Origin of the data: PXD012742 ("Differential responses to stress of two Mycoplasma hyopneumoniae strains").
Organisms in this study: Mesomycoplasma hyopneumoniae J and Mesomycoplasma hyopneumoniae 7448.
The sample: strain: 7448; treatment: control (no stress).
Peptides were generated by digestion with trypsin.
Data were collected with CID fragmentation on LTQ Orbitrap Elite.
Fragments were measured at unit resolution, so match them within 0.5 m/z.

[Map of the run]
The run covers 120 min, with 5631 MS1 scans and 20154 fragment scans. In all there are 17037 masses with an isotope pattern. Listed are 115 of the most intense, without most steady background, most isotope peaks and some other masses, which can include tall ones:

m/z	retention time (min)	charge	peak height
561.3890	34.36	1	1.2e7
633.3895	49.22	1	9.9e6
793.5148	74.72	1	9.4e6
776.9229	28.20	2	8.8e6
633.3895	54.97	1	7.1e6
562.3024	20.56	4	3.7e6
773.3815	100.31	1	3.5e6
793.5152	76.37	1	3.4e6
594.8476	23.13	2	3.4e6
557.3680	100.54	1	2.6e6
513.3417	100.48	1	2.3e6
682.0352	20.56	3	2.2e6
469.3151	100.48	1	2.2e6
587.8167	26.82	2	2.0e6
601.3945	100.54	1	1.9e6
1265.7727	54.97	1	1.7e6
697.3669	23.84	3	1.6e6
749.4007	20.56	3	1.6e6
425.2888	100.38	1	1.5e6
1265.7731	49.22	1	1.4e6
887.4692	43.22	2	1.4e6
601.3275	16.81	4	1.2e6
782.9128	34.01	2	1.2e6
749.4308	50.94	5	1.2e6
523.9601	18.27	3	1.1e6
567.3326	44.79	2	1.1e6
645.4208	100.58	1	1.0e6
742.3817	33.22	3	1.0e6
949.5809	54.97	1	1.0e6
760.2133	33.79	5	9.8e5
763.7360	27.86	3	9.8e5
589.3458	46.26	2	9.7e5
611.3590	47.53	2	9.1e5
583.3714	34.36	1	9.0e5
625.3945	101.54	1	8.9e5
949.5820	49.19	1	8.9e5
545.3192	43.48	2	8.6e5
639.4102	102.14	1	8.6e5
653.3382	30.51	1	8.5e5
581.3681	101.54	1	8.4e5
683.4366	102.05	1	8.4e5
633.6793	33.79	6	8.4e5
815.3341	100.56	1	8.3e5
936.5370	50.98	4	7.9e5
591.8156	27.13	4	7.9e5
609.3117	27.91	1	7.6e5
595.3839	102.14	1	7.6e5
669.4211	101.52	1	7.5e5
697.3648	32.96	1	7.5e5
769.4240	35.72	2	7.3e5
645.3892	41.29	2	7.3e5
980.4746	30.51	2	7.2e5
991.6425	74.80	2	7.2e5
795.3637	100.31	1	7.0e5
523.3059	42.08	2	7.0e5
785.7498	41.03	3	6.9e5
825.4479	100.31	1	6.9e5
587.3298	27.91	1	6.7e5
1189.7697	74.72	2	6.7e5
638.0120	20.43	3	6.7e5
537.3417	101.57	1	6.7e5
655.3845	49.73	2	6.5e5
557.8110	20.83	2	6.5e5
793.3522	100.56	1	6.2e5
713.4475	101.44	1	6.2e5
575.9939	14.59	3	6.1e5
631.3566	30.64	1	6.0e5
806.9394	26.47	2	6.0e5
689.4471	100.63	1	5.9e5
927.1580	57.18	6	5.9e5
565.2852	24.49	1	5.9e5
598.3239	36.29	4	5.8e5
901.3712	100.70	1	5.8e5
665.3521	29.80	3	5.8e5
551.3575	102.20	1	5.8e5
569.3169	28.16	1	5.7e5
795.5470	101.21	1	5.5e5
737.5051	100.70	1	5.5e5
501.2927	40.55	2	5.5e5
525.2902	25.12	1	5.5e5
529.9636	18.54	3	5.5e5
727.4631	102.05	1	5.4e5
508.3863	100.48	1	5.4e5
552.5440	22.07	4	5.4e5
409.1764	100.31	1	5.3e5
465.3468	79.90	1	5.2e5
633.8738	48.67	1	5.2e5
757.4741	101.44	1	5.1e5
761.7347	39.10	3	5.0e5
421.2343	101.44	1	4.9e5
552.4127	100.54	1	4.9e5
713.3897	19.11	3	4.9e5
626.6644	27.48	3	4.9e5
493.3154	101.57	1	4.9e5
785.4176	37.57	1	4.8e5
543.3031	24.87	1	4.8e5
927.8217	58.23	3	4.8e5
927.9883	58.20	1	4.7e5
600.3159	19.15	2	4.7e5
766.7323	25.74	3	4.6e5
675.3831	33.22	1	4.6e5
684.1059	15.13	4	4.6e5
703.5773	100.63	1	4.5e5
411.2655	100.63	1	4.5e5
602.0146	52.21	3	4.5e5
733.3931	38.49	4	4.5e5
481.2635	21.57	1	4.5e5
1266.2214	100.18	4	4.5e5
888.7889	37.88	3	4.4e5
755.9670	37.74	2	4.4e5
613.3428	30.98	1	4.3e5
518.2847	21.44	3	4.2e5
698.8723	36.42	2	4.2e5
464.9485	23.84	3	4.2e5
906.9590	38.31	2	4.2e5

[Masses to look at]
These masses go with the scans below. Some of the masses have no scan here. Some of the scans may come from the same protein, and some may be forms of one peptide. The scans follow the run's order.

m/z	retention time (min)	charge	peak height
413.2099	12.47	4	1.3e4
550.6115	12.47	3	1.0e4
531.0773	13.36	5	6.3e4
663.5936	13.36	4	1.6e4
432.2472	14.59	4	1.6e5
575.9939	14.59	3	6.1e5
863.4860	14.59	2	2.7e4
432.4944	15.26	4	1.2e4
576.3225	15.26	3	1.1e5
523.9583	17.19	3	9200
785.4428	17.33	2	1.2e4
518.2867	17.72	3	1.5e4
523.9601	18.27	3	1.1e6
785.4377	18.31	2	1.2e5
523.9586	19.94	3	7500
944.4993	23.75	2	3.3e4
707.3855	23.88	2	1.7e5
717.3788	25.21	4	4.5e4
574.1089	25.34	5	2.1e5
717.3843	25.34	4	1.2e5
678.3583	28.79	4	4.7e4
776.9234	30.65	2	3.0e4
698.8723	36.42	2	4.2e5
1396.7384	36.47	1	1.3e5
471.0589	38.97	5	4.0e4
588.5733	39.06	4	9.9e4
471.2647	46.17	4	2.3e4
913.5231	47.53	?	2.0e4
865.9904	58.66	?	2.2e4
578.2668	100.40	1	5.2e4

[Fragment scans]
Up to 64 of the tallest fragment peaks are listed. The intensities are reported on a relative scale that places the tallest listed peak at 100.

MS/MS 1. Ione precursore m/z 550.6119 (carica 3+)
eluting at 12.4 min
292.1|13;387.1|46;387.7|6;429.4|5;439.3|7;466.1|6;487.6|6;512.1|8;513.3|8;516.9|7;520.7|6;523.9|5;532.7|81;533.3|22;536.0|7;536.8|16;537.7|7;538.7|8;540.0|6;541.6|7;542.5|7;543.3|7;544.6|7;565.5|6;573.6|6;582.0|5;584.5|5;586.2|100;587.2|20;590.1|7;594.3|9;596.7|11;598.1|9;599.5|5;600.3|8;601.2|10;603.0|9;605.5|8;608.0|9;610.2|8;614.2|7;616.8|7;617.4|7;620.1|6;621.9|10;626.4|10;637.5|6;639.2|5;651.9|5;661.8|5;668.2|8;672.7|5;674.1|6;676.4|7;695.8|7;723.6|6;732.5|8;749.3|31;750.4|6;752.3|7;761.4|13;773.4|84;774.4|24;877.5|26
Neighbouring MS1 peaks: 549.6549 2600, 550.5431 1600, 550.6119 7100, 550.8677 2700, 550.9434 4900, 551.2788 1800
Fragment annotation: y6 = 676.4, y7 +P = 773.4, y7^2+ = 387.1, y9^2+ +YK = 532.7, b5 = 586.2, b6 +Y = 749.3, b7 +K = 877.5, b10-H2O^2+ = 608.0, b5 M+1 = 587.2, b6 M+1 = 750.4, y7 M+1 = 774.4
First choice: ANERDYKPEEISAK
Chance of being right: 99%
From: Chaperone protein DnaK (dnaK, Q4A8U5)

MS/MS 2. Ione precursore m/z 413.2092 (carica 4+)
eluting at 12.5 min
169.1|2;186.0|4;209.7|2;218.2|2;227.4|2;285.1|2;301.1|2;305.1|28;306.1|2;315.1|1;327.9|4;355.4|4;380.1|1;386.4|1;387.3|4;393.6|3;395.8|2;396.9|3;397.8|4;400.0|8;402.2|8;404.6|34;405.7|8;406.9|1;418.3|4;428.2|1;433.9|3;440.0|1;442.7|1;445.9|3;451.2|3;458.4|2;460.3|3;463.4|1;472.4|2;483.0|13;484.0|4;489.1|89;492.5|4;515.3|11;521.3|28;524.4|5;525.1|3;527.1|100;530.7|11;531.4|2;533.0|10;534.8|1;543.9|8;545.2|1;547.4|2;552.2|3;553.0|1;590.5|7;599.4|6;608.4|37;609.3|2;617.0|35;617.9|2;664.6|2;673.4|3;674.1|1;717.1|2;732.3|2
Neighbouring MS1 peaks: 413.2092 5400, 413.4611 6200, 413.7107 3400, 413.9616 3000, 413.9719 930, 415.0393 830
Fragment annotation: y2 +AK = 218.2, y3 +S = 305.1, y4 +I = 418.3, y7^2+ +PEE = 387.3, y8^2+ +K = 451.2, y9^2+ +Y = 533.0, y10^2+ +D = 590.5, y12^3+ +ER = 489.1, y13^3+ +N = 527.1, b2 +AN = 186.0, b9^2+ = 552.2, b10^2+ +E = 617.0, b11^2+ +I = 673.4, y12-H2O^3+ = 483.0, y13-H2O^3+ or y13-NH3^3+ = 521.3
First choice: ANERDYKPEEISAK
Chance of being right: 99%
From: Chaperone protein DnaK (dnaK, Q4A8U5)

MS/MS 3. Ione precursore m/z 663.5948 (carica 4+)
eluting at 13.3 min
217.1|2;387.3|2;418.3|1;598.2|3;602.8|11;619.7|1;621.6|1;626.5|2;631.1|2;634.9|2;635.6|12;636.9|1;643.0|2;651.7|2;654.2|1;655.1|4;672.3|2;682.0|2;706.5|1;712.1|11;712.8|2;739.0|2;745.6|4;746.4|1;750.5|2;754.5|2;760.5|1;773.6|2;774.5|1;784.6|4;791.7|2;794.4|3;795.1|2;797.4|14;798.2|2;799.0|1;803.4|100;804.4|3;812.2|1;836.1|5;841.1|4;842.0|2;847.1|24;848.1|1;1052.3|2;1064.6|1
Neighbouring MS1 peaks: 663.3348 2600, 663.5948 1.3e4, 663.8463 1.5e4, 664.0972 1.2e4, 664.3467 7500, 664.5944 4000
Fragment annotation: y15^3+ = 602.8, y16^3+ +V = 635.6, y18^3+ +KT = 712.1, y19^3+ +D = 750.5, y21^3+ +GT = 803.4, y22^3+ +M = 847.1, b14^2+ = 794.4, b19^3+ = 745.6, b22^3+ +ISA = 836.1, y21-H2O^3+ or y21-NH3^3+ = 797.4
First choice: LMGTDKTVRANERDYKPEEISAK
Chance of being right: 95%
From: Chaperone protein DnaK (dnaK, Q4A8U5)

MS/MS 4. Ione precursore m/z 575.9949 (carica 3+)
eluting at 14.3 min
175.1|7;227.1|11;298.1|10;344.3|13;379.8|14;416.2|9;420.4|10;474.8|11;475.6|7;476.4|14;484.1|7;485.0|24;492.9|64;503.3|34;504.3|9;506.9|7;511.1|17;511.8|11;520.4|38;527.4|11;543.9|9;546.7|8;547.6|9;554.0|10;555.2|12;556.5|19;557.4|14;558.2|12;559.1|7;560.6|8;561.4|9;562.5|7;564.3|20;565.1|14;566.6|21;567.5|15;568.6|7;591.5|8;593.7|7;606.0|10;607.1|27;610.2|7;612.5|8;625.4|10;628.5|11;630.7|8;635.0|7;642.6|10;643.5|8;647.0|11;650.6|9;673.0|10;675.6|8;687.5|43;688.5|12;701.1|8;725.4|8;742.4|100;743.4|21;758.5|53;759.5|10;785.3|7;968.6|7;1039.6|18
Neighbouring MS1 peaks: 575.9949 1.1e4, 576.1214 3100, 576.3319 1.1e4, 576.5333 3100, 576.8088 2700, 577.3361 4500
Fragment annotation: y1 +R = 175.1, y4 +SIK = 503.3, y6 +IA = 687.5, y6^2+ = 344.3, y7 +A = 758.5, y7^2+ = 379.8, y9^2+ +PE = 492.9, y14^2+ = 785.3, b4 = 527.4, b5 +T = 628.5, b6 +N = 742.4, b7^2+ +P = 420.4, b8 +E = 968.6, b8^2+ = 485.0, b9 +A = 1039.6, b9^2+ = 520.4, b11^2+ +IA = 612.5, y9-H2O^2+ = 484.1, y11-H2O^2+ = 591.5, b6-NH3 = 725.4, b12-H2O^2+ = 647.0, y4 M+1 = 504.3, y6 M+1 = 688.5, b6 M+1 = 743.4, y7 M+1 = 759.5
First choice: RQLETNPEAIASIKR
Chance of being right: 99%
From: Chaperone protein DnaK (dnaK, Q4A8U5)

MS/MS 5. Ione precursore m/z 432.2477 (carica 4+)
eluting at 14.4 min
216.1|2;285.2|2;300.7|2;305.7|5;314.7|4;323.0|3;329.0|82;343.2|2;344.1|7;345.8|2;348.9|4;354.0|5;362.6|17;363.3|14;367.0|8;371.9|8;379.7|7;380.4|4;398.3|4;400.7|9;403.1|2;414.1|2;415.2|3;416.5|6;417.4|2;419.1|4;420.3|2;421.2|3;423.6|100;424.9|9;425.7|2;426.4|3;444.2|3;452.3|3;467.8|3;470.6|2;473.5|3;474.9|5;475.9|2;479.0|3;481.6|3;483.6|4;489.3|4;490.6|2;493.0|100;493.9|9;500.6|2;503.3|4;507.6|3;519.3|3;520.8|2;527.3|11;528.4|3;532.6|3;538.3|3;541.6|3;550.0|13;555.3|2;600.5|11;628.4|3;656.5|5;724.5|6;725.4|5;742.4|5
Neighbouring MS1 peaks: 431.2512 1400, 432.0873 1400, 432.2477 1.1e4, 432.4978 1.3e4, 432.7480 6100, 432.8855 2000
The same neutral mass as scan 4, in a different charge state and at about the same time. Recurring here: that scan's b4, b5, b6, y4 and y9^2+.
Fragment annotation: y3 +IKR = 416.5, y4 +S = 503.3, y9^2+ = 493.0, y9^3+ = 329.0, y10^2+ +N = 550.0, y10^3+ = 367.0, y11^2+ +T = 600.5, y11^3+ = 400.7, b4 = 527.3, b5 +T = 628.4, b6 +N = 742.4, b6^2+ = 371.9, y3 M+1 = 417.4, b4 M+1 = 528.4
First choice: RQLETNPEAIASIKR
Chance of being right: 99%
From: Chaperone protein DnaK (dnaK, Q4A8U5)

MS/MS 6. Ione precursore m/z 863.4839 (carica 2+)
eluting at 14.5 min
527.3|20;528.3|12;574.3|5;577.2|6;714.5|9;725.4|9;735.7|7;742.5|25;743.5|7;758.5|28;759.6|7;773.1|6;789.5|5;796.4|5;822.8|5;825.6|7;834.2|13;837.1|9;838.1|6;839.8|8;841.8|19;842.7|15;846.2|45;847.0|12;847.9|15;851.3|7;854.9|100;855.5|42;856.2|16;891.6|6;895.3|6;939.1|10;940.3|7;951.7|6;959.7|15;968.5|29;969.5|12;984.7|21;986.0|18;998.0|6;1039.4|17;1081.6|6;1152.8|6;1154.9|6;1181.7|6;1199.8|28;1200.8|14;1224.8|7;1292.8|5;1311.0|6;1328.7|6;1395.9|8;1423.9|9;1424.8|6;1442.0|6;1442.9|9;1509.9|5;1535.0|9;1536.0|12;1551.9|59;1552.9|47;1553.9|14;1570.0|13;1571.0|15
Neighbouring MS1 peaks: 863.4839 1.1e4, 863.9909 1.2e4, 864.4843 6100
Same neutral mass as scan 4, in a different charge state and at about the same time. Recurring here: that scan's b4, b6, b8, b9 and y7.
Fragment annotation: y5 = 574.3, y7 +AI = 758.5, y9 +PE = 984.7, y11 +TN = 1199.8, y12 +E = 1328.7, y13 +L = 1442.0, y14 +Q = 1570.0, b4 = 527.3, b6 +TN = 742.5, b7 +P = 839.8, b8 +E = 968.5, b9 +A = 1039.4, b10 +I = 1152.8, b13 +ASI = 1423.9, b14 +K = 1551.9, y10-NH3 = 1081.6, y11-H2O = 1181.7, b6-NH3 = 725.4, b8-NH3 = 951.7, b12-H2O = 1292.8, a6 = 714.5, parent-H2O^2+ = 854.9, parent-NH3^2+ = 855.5, b6 M+1 = 743.5, y7 M+1 = 759.6, b8 M+1 = 969.5, y11 M+1 = 1200.8, b14 M+1 = 1552.9, y14 M+1 = 1571.0
First choice: RQLETNPEAIASIKR
Chance of being right: 99%
From: Chaperone protein DnaK (dnaK, Q4A8U5)

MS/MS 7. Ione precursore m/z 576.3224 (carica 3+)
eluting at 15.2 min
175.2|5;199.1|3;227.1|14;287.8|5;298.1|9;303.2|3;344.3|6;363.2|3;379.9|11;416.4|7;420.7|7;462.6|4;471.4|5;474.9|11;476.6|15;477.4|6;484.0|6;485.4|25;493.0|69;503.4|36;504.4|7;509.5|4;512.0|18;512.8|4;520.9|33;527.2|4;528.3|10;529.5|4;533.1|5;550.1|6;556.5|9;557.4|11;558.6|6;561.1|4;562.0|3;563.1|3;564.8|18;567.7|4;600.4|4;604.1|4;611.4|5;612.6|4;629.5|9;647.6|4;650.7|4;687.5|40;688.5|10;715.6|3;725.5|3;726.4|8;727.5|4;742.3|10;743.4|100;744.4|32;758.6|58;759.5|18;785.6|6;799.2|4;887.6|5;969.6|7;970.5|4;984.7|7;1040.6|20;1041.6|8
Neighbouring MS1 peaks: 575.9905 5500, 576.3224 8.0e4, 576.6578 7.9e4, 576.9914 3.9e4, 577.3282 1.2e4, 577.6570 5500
Against scan 4, the neutral mass is about 0.98 Da heavier. The peaks in common include scan 4's b9^2+, y1, y4, y6, y6^2+, y7, y7^2+ and y9^2+.
Fragment annotation: y1 +R = 175.2, y2 +K = 303.2, y3 +I = 416.4, y4 +S = 503.4, y5^2+ +A = 287.8, y6 +I = 687.5, y6^2+ = 344.3, y7 +A = 758.6, y7^2+ = 379.9, y8 +E = 887.6, y9 +P = 984.7, y9^2+ = 493.0, y10^2+ +N = 550.1, y11^2+ +T = 600.4, b4 = 528.3, b5 +T = 629.5, b6 +N = 743.4, b7^2+ +P = 420.7, b8 +E = 969.6, b9 +A = 1040.6, b9^2+ = 520.9, y5-H2O = 556.5, y5-NH3 = 557.4, b5-H2O = 611.4, b6-H2O = 725.5, b6-NH3 = 726.4, b9-H2O^2+ = 512.0, b8-H2O^2+ or b8-NH3^2+ = 476.6, b8^2+ or y4-H2O = 485.4, y4 M+1 = 504.4, b4 M+1 = 529.5, y6 M+1 = 688.5, b6-NH3 M+1 = 727.5, b6 M+1 = 744.4, y7 M+1 = 759.5, b8 M+1 = 970.5, b9 M+1 = 1041.6
First choice: RQ(+0.98)LETNPEAIASIKR
Chance of being right: 90%
From: Chaperone protein DnaK (dnaK, Q4A8U5)

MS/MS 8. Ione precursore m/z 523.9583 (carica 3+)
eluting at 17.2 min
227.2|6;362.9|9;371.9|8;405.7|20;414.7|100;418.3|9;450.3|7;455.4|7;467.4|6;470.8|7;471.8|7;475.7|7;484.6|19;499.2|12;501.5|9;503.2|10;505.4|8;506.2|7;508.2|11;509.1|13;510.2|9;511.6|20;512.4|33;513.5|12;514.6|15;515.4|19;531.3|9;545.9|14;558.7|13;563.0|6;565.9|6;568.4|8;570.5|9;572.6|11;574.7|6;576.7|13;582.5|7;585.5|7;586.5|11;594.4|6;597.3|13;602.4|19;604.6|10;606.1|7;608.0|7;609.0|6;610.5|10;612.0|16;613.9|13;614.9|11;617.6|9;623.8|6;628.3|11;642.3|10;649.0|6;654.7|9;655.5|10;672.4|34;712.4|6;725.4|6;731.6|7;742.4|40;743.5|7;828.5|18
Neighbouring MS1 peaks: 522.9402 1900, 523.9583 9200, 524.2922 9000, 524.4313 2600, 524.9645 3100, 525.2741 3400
Compared with scan 6, the neutral mass is about 156.10 Da lighter. The peaks in common include scan 6's b6. Moved by the same mass: scan 6's y5 to 418.3 (y4 here), y7 to 602.4 (y6 here), y9 to 828.5 (y8 here).
Fragment annotation: y4 = 418.3, y5 +I = 531.3, y6 +A = 602.4, y7 +E = 731.6, y8 +P = 828.5, y8^2+ = 414.7, y9^2+ +N = 471.8, b5 = 628.3, b6 +N = 742.4, b6^2+ = 371.9, b8^2+ +PE = 484.6, b10^2+ +AI = 576.7, b13^2+ +ASI = 712.4, b6-NH3 = 725.4, b6 M+1 = 743.5
First choice: RQLETNPEAIASIK
Chance of being right: 99%
From: Chaperone protein DnaK (dnaK, Q4A8U5)

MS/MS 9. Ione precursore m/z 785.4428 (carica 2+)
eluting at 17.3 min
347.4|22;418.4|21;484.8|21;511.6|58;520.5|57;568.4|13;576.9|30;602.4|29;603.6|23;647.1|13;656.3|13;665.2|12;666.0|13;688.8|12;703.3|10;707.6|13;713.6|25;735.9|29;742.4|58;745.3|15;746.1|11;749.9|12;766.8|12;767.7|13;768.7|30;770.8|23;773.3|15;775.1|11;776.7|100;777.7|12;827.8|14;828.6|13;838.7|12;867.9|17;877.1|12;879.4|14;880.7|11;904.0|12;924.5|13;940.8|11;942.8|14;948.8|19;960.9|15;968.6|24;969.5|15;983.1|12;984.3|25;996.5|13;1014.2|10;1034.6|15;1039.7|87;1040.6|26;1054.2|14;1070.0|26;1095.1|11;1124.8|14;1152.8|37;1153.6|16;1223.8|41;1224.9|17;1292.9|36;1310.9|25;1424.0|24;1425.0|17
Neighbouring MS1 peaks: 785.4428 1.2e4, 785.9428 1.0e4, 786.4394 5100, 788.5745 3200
Same neutral mass as scan 8, at another charge and at about the same time. Shared peaks include scan 8's b6, y4 and y6.
Fragment annotation: y3 +SIK = 347.4, y4 +A = 418.4, y6 +AI = 602.4, y9 +NPE = 942.8, y13^2+ = 707.6, b6 = 742.4, b8 +PE = 968.6, b9 +A = 1039.7, b9^2+ = 520.5, b10 +I = 1152.8, b11 +A = 1223.8, b12 +S = 1310.9, b13 +I = 1424.0, b12-H2O = 1292.9, parent-H2O^2+ = 776.7, b8 M+1 = 969.5, b9 M+1 = 1040.6, b10 M+1 = 1153.6, b11 M+1 = 1224.9, b13 M+1 = 1425.0
First choice: RQLETNPEAIASIK
Chance of being right: 99%
From: Chaperone protein DnaK (dnaK, Q4A8U5)

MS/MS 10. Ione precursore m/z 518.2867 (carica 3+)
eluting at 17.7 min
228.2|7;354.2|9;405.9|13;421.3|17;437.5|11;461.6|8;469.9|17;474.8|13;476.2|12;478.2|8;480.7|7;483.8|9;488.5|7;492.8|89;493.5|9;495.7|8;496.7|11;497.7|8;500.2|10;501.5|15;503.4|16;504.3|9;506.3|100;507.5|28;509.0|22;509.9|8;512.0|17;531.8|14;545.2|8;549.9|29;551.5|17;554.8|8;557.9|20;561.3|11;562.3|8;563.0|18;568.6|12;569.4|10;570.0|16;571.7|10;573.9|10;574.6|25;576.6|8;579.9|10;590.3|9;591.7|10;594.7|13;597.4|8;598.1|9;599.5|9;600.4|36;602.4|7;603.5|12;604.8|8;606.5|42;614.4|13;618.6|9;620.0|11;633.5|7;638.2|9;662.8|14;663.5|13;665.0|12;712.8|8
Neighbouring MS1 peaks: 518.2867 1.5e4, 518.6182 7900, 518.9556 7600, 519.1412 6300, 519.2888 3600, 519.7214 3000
Against scan 5, the neutral mass is about 173.12 Da lighter. Recurring here: that scan's y4, y9^2+, y10^2+ and y11^2+. Shifted by that mass: that scan's b4 to 354.2 (b3 here).
Fragment annotation: y4 = 503.4, y9^2+ = 492.8, y10^2+ +N = 549.9, y11^2+ +T = 600.4, y12^2+ +E = 665.0, b3 +(-17.03)-QLE = 354.2
First choice: (-17.03)-QLETNPEAIASIKR
Chance of being right: 90%
From: Chaperone protein DnaK (dnaK, Q4A8U5)

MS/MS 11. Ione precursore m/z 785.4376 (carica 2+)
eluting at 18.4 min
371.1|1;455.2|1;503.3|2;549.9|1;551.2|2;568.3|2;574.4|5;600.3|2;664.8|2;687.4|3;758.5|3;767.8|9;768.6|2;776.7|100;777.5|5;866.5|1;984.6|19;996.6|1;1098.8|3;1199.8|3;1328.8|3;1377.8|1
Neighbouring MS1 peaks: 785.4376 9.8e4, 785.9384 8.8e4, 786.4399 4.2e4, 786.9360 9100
Against scan 6, the neutral mass is about 156.09 Da lighter. Recurring here: scan 6's y5, y7, y9, y11 and y12. Shifted by that mass: that scan's b10 to 996.6 (b9 here).
Fragment annotation: y4 = 503.3, y5 +A = 574.4, y6 +I = 687.4, y7 +A = 758.5, y9 +PE = 984.6, y10 +N = 1098.8, y11 +T = 1199.8, y12 +E = 1328.8, y12^2+ = 664.8, b9 = 996.6, b4-NH3 = 455.2, b5-H2O = 568.3, b13-H2O = 1377.8, parent-H2O^2+ = 776.7
First choice: QLETNPEAIASIKR
Chance of being right: 99%
From: Chaperone protein DnaK (dnaK, Q4A8U5)

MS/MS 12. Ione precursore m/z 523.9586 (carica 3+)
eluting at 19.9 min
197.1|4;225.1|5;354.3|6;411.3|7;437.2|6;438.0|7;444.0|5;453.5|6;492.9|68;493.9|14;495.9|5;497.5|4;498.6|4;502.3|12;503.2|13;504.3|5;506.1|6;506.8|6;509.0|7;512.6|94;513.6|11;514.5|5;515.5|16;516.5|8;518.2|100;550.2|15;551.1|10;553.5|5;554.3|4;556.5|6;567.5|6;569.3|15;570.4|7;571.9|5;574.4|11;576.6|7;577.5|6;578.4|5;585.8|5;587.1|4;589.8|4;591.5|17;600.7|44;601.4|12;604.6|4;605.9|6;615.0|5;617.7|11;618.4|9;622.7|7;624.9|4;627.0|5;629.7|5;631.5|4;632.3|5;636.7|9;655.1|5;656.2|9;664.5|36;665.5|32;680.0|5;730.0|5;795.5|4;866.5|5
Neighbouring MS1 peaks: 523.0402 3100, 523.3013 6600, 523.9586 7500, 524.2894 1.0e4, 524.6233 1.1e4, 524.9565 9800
The same neutral mass as scan 11, in a different charge state, but 2 min later. The peaks in common include that scan's y4, y5 and y12^2+.
Fragment annotation: y4 = 503.2, y5 +A = 574.4, y9^2+ = 492.9, y10^2+ +N = 550.2, y11^2+ +T = 600.7, y12^2+ +E = 664.5, y11-H2O^2+ = 591.5, parent-H2O^3+ = 518.2, y4 M+1 = 504.3
First choice: QLETNPEAIASIKR
Chance of being right: 99%
From: Chaperone protein DnaK (dnaK, Q4A8U5)

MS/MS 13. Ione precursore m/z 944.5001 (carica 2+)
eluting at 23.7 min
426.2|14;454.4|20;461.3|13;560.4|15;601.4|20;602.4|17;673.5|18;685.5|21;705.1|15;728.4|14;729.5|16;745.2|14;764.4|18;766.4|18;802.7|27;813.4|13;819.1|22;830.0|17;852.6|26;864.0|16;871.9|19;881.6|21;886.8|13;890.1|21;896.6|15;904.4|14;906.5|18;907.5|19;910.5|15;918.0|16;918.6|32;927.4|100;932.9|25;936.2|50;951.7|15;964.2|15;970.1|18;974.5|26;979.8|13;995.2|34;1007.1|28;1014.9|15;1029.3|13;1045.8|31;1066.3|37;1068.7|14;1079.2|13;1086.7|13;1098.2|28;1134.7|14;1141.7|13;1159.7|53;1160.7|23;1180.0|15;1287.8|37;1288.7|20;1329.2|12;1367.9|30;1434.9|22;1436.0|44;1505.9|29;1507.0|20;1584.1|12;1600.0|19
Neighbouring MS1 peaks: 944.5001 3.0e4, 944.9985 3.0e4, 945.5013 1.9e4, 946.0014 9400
Fragment annotation: y5 = 461.3, y6 +V = 560.4, y7 +I = 673.5, y8 +E = 802.7, y10 +NE = 1045.8, y11 +N = 1159.7, y12 +K = 1287.8, y13 +F = 1434.9, y14 +A = 1505.9, y16^2+ +VV = 852.6, b5 = 454.4, b6 +F = 601.4, b7 +K = 729.5, b10 +NNE = 1086.7, b15 = 1600.0, b10-H2O = 1068.7, y11 M+1 = 1160.7, y12 M+1 = 1288.7, y14 M+1 = 1507.0
First choice: PSVVAFKNNEEIVGDAAK
Chance of being right: 99%
From: Chaperone protein DnaK (dnaK, Q4A8U5)

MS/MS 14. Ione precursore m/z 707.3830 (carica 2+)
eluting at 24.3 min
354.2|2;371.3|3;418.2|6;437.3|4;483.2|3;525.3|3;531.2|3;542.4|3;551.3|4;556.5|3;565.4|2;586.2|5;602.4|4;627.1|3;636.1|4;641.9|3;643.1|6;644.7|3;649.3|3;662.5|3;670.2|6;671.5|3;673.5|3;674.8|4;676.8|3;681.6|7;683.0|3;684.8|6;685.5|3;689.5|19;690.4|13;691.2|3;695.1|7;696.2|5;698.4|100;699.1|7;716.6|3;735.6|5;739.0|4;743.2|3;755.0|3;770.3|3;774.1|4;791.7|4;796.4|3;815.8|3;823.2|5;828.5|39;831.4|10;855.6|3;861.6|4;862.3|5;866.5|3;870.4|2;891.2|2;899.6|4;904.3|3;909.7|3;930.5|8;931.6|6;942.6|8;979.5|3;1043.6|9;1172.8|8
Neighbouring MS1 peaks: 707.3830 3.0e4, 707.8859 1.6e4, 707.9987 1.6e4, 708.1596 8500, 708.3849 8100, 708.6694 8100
Compared with scan 8, the neutral mass is about 156.10 Da lighter. Shared peaks include that scan's y4, y6 and y8.
Fragment annotation: y4 = 418.2, y6 +AI = 602.4, y8 +PE = 828.5, y9 +N = 942.6, y10 +T = 1043.6, b3 +QLE = 371.3, b3-NH3 = 354.2, b8-NH3 = 866.5, b9-NH3 = 979.5, parent-H2O^2+ = 698.4
First choice: QLETNPEAIASIK
Chance of being right: 99%
From: Chaperone protein DnaK (dnaK, Q4A8U5)

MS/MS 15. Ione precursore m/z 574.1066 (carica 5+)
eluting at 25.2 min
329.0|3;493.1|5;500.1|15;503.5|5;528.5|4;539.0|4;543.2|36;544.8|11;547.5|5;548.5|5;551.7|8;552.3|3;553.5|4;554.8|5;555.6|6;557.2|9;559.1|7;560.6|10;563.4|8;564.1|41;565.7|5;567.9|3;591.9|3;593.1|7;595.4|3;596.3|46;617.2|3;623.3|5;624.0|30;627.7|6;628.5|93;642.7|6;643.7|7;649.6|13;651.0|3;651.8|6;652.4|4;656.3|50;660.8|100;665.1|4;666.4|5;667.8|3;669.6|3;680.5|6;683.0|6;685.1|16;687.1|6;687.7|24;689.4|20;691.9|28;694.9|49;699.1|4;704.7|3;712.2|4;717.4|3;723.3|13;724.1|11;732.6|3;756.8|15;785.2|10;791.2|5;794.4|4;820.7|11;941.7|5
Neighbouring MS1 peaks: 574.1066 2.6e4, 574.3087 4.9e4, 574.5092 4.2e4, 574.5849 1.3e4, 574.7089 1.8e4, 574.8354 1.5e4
Fragment annotation: y4 = 503.5, y6 +IA = 687.7, y21^3+ = 756.8, b12^2+ = 649.6, b17^3+ = 628.5, b18^3+ +P = 660.8
First choice: NNEEIVGDAAKRQLETNPEAIASIKR
Chance of being right: 90%
From: Chaperone protein DnaK (dnaK, Q4A8U5)

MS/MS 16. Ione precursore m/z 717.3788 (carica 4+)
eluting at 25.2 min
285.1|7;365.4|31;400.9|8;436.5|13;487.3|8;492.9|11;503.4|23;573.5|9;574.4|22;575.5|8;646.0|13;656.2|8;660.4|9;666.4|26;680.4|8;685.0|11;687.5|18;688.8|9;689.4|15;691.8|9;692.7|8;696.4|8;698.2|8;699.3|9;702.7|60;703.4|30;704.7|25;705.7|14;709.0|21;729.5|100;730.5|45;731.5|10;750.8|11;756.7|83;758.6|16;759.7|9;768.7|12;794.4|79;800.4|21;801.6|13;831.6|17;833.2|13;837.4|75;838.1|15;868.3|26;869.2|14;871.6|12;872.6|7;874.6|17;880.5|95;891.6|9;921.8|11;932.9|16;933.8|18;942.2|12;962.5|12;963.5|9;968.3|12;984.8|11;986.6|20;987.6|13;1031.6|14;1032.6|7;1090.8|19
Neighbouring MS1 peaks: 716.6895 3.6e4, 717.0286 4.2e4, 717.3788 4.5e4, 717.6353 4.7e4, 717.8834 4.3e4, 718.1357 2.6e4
Same neutral mass as scan 15, at another charge and at about the same time. Recurring here: that scan's y4, y6 and y21^3+.
Fragment annotation: y4 = 503.4, y5 +A = 574.4, y6 +I = 687.5, y7 +A = 758.6, y9^2+ +PE = 492.9, y21^3+ = 756.7, y22^3+ +I = 794.4, y23^3+ +E = 837.4, y24^3+ +E = 880.5, b4 = 487.3, b8 = 871.6, b17^2+ = 942.2, b20^2+ +PEA = 1090.8, y2-H2O = 285.1, y5 M+1 = 575.5, y7 M+1 = 759.7, b8 M+1 = 872.6
First choice: NNEEIVGDAAKRQLETNPEAIASIKR
Chance of being right: 99%
From: Chaperone protein DnaK (dnaK, Q4A8U5)

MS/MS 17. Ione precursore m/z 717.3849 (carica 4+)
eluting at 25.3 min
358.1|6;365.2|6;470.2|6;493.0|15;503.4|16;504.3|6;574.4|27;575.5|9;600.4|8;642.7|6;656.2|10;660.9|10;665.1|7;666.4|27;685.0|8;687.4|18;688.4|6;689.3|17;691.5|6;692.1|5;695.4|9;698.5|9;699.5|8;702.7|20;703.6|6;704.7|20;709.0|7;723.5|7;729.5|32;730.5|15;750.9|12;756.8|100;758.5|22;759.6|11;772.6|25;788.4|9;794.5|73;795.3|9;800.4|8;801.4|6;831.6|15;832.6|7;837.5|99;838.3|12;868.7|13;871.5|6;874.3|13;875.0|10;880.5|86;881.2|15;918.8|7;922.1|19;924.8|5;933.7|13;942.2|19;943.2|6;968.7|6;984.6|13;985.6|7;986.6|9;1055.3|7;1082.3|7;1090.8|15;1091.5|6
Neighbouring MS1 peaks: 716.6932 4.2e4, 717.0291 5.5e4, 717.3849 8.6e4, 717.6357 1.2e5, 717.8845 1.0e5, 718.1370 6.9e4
Same neutral mass as scan 15, at another charge and at about the same time. Recurring here: that scan's y4, y6 and y21^3+.
Fragment annotation: y4 = 503.4, y5 +A = 574.4, y6 +I = 687.4, y7 +A = 758.5, y9 +PE = 984.6, y9^2+ = 493.0, y12^2+ +ETN = 665.1, y18^3+ = 666.4, y21^3+ +VGD = 756.8, y22^3+ +I = 794.5, y23^3+ +E = 837.5, y24^3+ +E = 880.5, b3 +NNE = 358.1, b8 = 871.5, b17^2+ = 942.2, b20^2+ +PEA = 1090.8, b4-NH3 = 470.2, y11^2+ or b5 = 600.4, y19^3+ or b13-H2O^2+ = 704.7, y4 M+1 = 504.3, y5 M+1 = 575.5, y6 M+1 = 688.4, y7 M+1 = 759.6, y9 M+1 = 985.6
First choice: NNEEIVGDAAKRQLETNPEAIASIKR
Chance of being right: 99%
From: Chaperone protein DnaK (dnaK, Q4A8U5)

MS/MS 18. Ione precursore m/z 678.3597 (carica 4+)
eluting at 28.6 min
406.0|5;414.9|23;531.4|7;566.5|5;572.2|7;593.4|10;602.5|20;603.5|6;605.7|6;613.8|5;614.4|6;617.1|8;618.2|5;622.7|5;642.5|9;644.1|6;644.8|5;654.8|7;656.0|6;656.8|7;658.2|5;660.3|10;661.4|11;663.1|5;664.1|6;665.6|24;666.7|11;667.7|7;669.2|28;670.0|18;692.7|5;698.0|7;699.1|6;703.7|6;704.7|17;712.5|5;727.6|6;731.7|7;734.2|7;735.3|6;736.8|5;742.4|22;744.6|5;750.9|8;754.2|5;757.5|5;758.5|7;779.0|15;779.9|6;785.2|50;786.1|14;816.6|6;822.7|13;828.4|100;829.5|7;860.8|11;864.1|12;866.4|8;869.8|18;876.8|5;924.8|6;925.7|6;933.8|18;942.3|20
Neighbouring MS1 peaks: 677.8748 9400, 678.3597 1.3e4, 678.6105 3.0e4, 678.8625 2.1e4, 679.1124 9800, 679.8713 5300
Relative to scan 16, the neutral mass is about 156.08 Da lighter. Moved by the same mass, divided by the ion's charge: scan 16's y7 to 602.5 (y6 here), y9^2+ to 414.9 (y8^2+ here), y22^3+ to 742.4 (y21^3+ here).
Fragment annotation: y6 = 602.5, y8 +PE = 828.4, y8^2+ = 414.9, y21^3+ = 742.4, y14^2+ or y22^3+ = 785.2, y6 M+1 = 603.5, y8 M+1 = 829.5
First choice: NNEEIVGDAAKRQLETNPEAIASIK
Chance of being right: 98%
From: Chaperone protein DnaK (dnaK, Q4A8U5)

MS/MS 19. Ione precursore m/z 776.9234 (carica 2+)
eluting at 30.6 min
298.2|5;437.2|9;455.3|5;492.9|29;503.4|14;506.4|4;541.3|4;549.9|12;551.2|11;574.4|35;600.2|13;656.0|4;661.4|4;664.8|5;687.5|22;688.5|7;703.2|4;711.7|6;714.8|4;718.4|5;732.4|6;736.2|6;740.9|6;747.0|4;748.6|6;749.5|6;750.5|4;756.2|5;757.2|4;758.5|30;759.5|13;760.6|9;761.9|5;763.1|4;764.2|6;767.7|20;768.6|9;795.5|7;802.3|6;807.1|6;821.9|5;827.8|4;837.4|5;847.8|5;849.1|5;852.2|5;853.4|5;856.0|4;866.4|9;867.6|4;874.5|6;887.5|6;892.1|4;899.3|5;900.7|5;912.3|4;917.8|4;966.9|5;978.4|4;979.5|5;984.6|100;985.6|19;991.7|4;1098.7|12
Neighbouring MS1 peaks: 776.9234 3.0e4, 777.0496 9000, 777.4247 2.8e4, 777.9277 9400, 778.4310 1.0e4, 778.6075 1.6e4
Same neutral mass as scan 10, at another charge, but 13 min later. The peaks in common include that scan's y4, y9^2+, y10^2+ and y11^2+.
Fragment annotation: y4 = 503.4, y5 +A = 574.4, y6 +I = 687.5, y7 +A = 758.5, y8 +E = 887.5, y9 +P = 984.6, y9^2+ = 492.9, y10 +N = 1098.7, y10^2+ = 549.9, y11^2+ +T = 600.2, b4 = 455.3, b8 = 866.4, b9 +I = 979.5, b4-H2O = 437.2, b5-H2O = 551.2, parent-H2O^2+ = 767.7, y6 M+1 = 688.5, y7 M+1 = 759.5, b8 M+1 = 867.6, y9 M+1 = 985.6
First choice: (-17.03)-QLETNPEAIASIKR
Chance of being right: 99%
From: Chaperone protein DnaK (dnaK, Q4A8U5)

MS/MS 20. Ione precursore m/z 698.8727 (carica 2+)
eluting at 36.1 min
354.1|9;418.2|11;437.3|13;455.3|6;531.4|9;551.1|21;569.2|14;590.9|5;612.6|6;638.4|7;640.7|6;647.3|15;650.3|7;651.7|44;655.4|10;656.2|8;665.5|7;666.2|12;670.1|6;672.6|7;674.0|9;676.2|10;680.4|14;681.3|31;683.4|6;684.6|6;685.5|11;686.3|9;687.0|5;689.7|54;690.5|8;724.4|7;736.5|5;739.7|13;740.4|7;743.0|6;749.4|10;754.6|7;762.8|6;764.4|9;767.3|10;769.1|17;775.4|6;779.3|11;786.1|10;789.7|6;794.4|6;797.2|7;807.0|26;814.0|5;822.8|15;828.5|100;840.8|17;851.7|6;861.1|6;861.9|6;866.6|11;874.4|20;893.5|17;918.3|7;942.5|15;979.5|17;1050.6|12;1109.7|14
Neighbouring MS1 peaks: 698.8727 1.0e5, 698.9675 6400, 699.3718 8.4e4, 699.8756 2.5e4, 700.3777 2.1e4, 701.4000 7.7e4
Compared with scan 14, this peptide measures about 17.02 Da lighter. Shared peaks include scan 14's y4, y8 and y9. Moved by the same mass: that scan's b3 to 354.1.
Fragment annotation: y4 = 418.2, y5 +I = 531.4, y8 +PEA = 828.5, y9 +N = 942.5, b3 +(-17.03)-QLE = 354.1, b4 +T = 455.3, b5 +N = 569.2, b6 +P = 666.2, b8 +EA = 866.6, b9 +I = 979.5, b10 +A = 1050.6, b4-H2O = 437.3, b5-H2O = 551.1, a6 = 638.4, parent-H2O^2+ = 689.7
First choice: (-17.03)-QLETNPEAIASIK
Chance of being right: 99%
From: Chaperone protein DnaK (dnaK, Q4A8U5)

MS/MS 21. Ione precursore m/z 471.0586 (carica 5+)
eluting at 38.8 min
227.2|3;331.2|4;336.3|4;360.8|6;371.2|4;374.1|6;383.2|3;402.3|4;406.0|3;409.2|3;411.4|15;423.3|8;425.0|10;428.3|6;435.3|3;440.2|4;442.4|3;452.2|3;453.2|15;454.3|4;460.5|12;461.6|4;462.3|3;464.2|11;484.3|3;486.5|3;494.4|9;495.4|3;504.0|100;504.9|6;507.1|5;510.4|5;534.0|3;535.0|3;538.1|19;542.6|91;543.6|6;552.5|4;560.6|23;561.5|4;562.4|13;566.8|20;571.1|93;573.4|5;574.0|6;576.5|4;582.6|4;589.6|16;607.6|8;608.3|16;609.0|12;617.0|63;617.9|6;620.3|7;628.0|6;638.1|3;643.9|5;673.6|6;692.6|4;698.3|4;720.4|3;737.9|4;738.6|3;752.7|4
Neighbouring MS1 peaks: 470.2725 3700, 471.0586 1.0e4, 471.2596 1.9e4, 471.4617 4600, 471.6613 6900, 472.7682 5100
Fragment annotation: y3 +YLK = 423.3, y4 +A = 494.4, y5 +L = 607.6, y6 +I = 720.4, y7^2+ +K = 425.0, y8^2+ +A = 460.5, y9^2+ +S = 504.0, y10^2+ +I = 560.6, b10^2+ = 617.0, b4-H2O = 453.2, y15^3+ or y5-H2O = 589.6, y4 M+1 = 495.4
First choice: ANERDYKPEEISAKILAYLK
Chance of being right: 99%
From: Chaperone protein DnaK (dnaK, Q4A8U5)

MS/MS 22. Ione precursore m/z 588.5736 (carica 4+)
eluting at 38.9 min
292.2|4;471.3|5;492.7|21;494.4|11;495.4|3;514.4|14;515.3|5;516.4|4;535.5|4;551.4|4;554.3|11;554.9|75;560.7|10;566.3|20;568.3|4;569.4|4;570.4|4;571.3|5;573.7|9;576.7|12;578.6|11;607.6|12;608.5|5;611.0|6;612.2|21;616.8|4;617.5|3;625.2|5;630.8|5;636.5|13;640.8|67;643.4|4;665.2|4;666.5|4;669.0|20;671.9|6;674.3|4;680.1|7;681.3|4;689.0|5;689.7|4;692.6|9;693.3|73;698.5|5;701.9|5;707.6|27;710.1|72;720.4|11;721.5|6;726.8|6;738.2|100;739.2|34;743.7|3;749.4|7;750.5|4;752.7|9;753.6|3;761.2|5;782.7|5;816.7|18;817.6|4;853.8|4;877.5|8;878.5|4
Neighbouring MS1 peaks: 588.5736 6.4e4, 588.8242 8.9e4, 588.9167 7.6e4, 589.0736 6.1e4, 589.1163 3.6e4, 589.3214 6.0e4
Same neutral mass as scan 21, at another charge and at about the same time. Shared peaks include that scan's y4, y5, y6 and y10^2+.
Fragment annotation: y4 = 494.4, y5 +L = 607.6, y6 +I = 720.4, y10^2+ = 560.7, y13^2+ +PEE = 738.2, y13^3+ = 492.7, b4 = 471.3, b6 +DY = 749.4, b7 +K = 877.5, b13^2+ = 752.7, b14^2+ +K = 816.7, b5-H2O = 568.3, y4 M+1 = 495.4, y5 M+1 = 608.5, y6 M+1 = 721.5, b6 M+1 = 750.5, b7 M+1 = 878.5
First choice: ANERDYKPEEISAKILAYLK
Chance of being right: 99%
From: Chaperone protein DnaK (dnaK, Q4A8U5)

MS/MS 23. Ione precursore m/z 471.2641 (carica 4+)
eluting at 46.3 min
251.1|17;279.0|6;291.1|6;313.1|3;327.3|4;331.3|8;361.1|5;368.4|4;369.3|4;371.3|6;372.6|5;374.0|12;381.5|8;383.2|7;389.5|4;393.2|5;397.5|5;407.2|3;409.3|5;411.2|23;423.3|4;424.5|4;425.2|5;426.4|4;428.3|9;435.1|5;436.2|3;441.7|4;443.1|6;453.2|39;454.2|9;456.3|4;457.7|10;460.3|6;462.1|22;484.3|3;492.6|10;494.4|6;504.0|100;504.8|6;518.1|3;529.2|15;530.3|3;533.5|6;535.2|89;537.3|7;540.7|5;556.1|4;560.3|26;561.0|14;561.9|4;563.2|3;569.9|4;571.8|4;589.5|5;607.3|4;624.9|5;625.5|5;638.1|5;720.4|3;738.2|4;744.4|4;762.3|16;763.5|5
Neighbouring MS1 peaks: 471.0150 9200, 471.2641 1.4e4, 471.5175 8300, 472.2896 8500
Fragment annotation: y3 +YLK = 423.3, y5 +LA = 607.3, y6 +I = 720.4, y9^2+ +SAK = 504.0, y10^2+ +I = 560.3, y10^3+ = 374.0, y13^3+ +PEE = 492.6, y14^3+ +K = 535.2, b2 +DY = 279.0, b3 +K = 407.2, b6 +PEE = 762.3, a2 = 251.1, b6 M+1 = 763.5
First choice: DYKPEEISAKILAYLK selected as M+1
Chance of being right: 99%
From: Chaperone protein DnaK (dnaK, Q4A8U5)

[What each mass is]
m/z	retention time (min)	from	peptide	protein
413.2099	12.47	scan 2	ANERDYKPEEISAK	dnaK
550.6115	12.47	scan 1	ANERDYKPEEISAK	dnaK
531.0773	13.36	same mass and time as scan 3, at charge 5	LMGTDKTVRANERDYKPEEISAK	dnaK
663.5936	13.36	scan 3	LMGTDKTVRANERDYKPEEISAK	dnaK
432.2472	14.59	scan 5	RQLETNPEAIASIKR	dnaK
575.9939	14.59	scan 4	RQLETNPEAIASIKR	dnaK
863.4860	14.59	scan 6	RQLETNPEAIASIKR	dnaK
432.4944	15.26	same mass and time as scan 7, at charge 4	RQ(+0.98)LETNPEAIASIKR	dnaK
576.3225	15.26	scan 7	RQ(+0.98)LETNPEAIASIKR	dnaK
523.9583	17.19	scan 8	RQLETNPEAIASIK	dnaK
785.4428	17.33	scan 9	RQLETNPEAIASIK	dnaK
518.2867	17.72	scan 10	(-17.03)-QLETNPEAIASIKR	dnaK
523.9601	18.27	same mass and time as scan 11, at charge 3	QLETNPEAIASIKR	dnaK
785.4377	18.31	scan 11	QLETNPEAIASIKR	dnaK
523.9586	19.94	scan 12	QLETNPEAIASIKR	dnaK
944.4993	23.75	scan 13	PSVVAFKNNEEIVGDAAK	dnaK
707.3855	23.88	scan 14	QLETNPEAIASIK	dnaK
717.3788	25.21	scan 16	NNEEIVGDAAKRQLETNPEAIASIKR	dnaK
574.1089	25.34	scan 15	NNEEIVGDAAKRQLETNPEAIASIKR	dnaK
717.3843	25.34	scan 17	NNEEIVGDAAKRQLETNPEAIASIKR	dnaK
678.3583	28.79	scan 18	NNEEIVGDAAKRQLETNPEAIASIK	dnaK
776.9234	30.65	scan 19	(-17.03)-QLETNPEAIASIKR	dnaK
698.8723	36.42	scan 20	(-17.03)-QLETNPEAIASIK	dnaK
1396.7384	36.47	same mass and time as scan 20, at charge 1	(-17.03)-QLETNPEAIASIK	dnaK
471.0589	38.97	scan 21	ANERDYKPEEISAKILAYLK	dnaK
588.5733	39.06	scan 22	ANERDYKPEEISAKILAYLK	dnaK
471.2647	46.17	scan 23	DYKPEEISAKILAYLK selected as M+1	dnaK
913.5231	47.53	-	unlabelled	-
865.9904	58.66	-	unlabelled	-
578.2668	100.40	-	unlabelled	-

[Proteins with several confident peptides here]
- Scans 1, 2, 3, 4, 5, 6, 7, 8, 9, 10, 11, 12, 13, 14, 15, 16, 17, 18, 19, 20, 21, 22 and 23: 11 peptides of Chaperone protein DnaK (dnaK, Q4A8U5). These scans cover residues 39-100 of its 600 residues.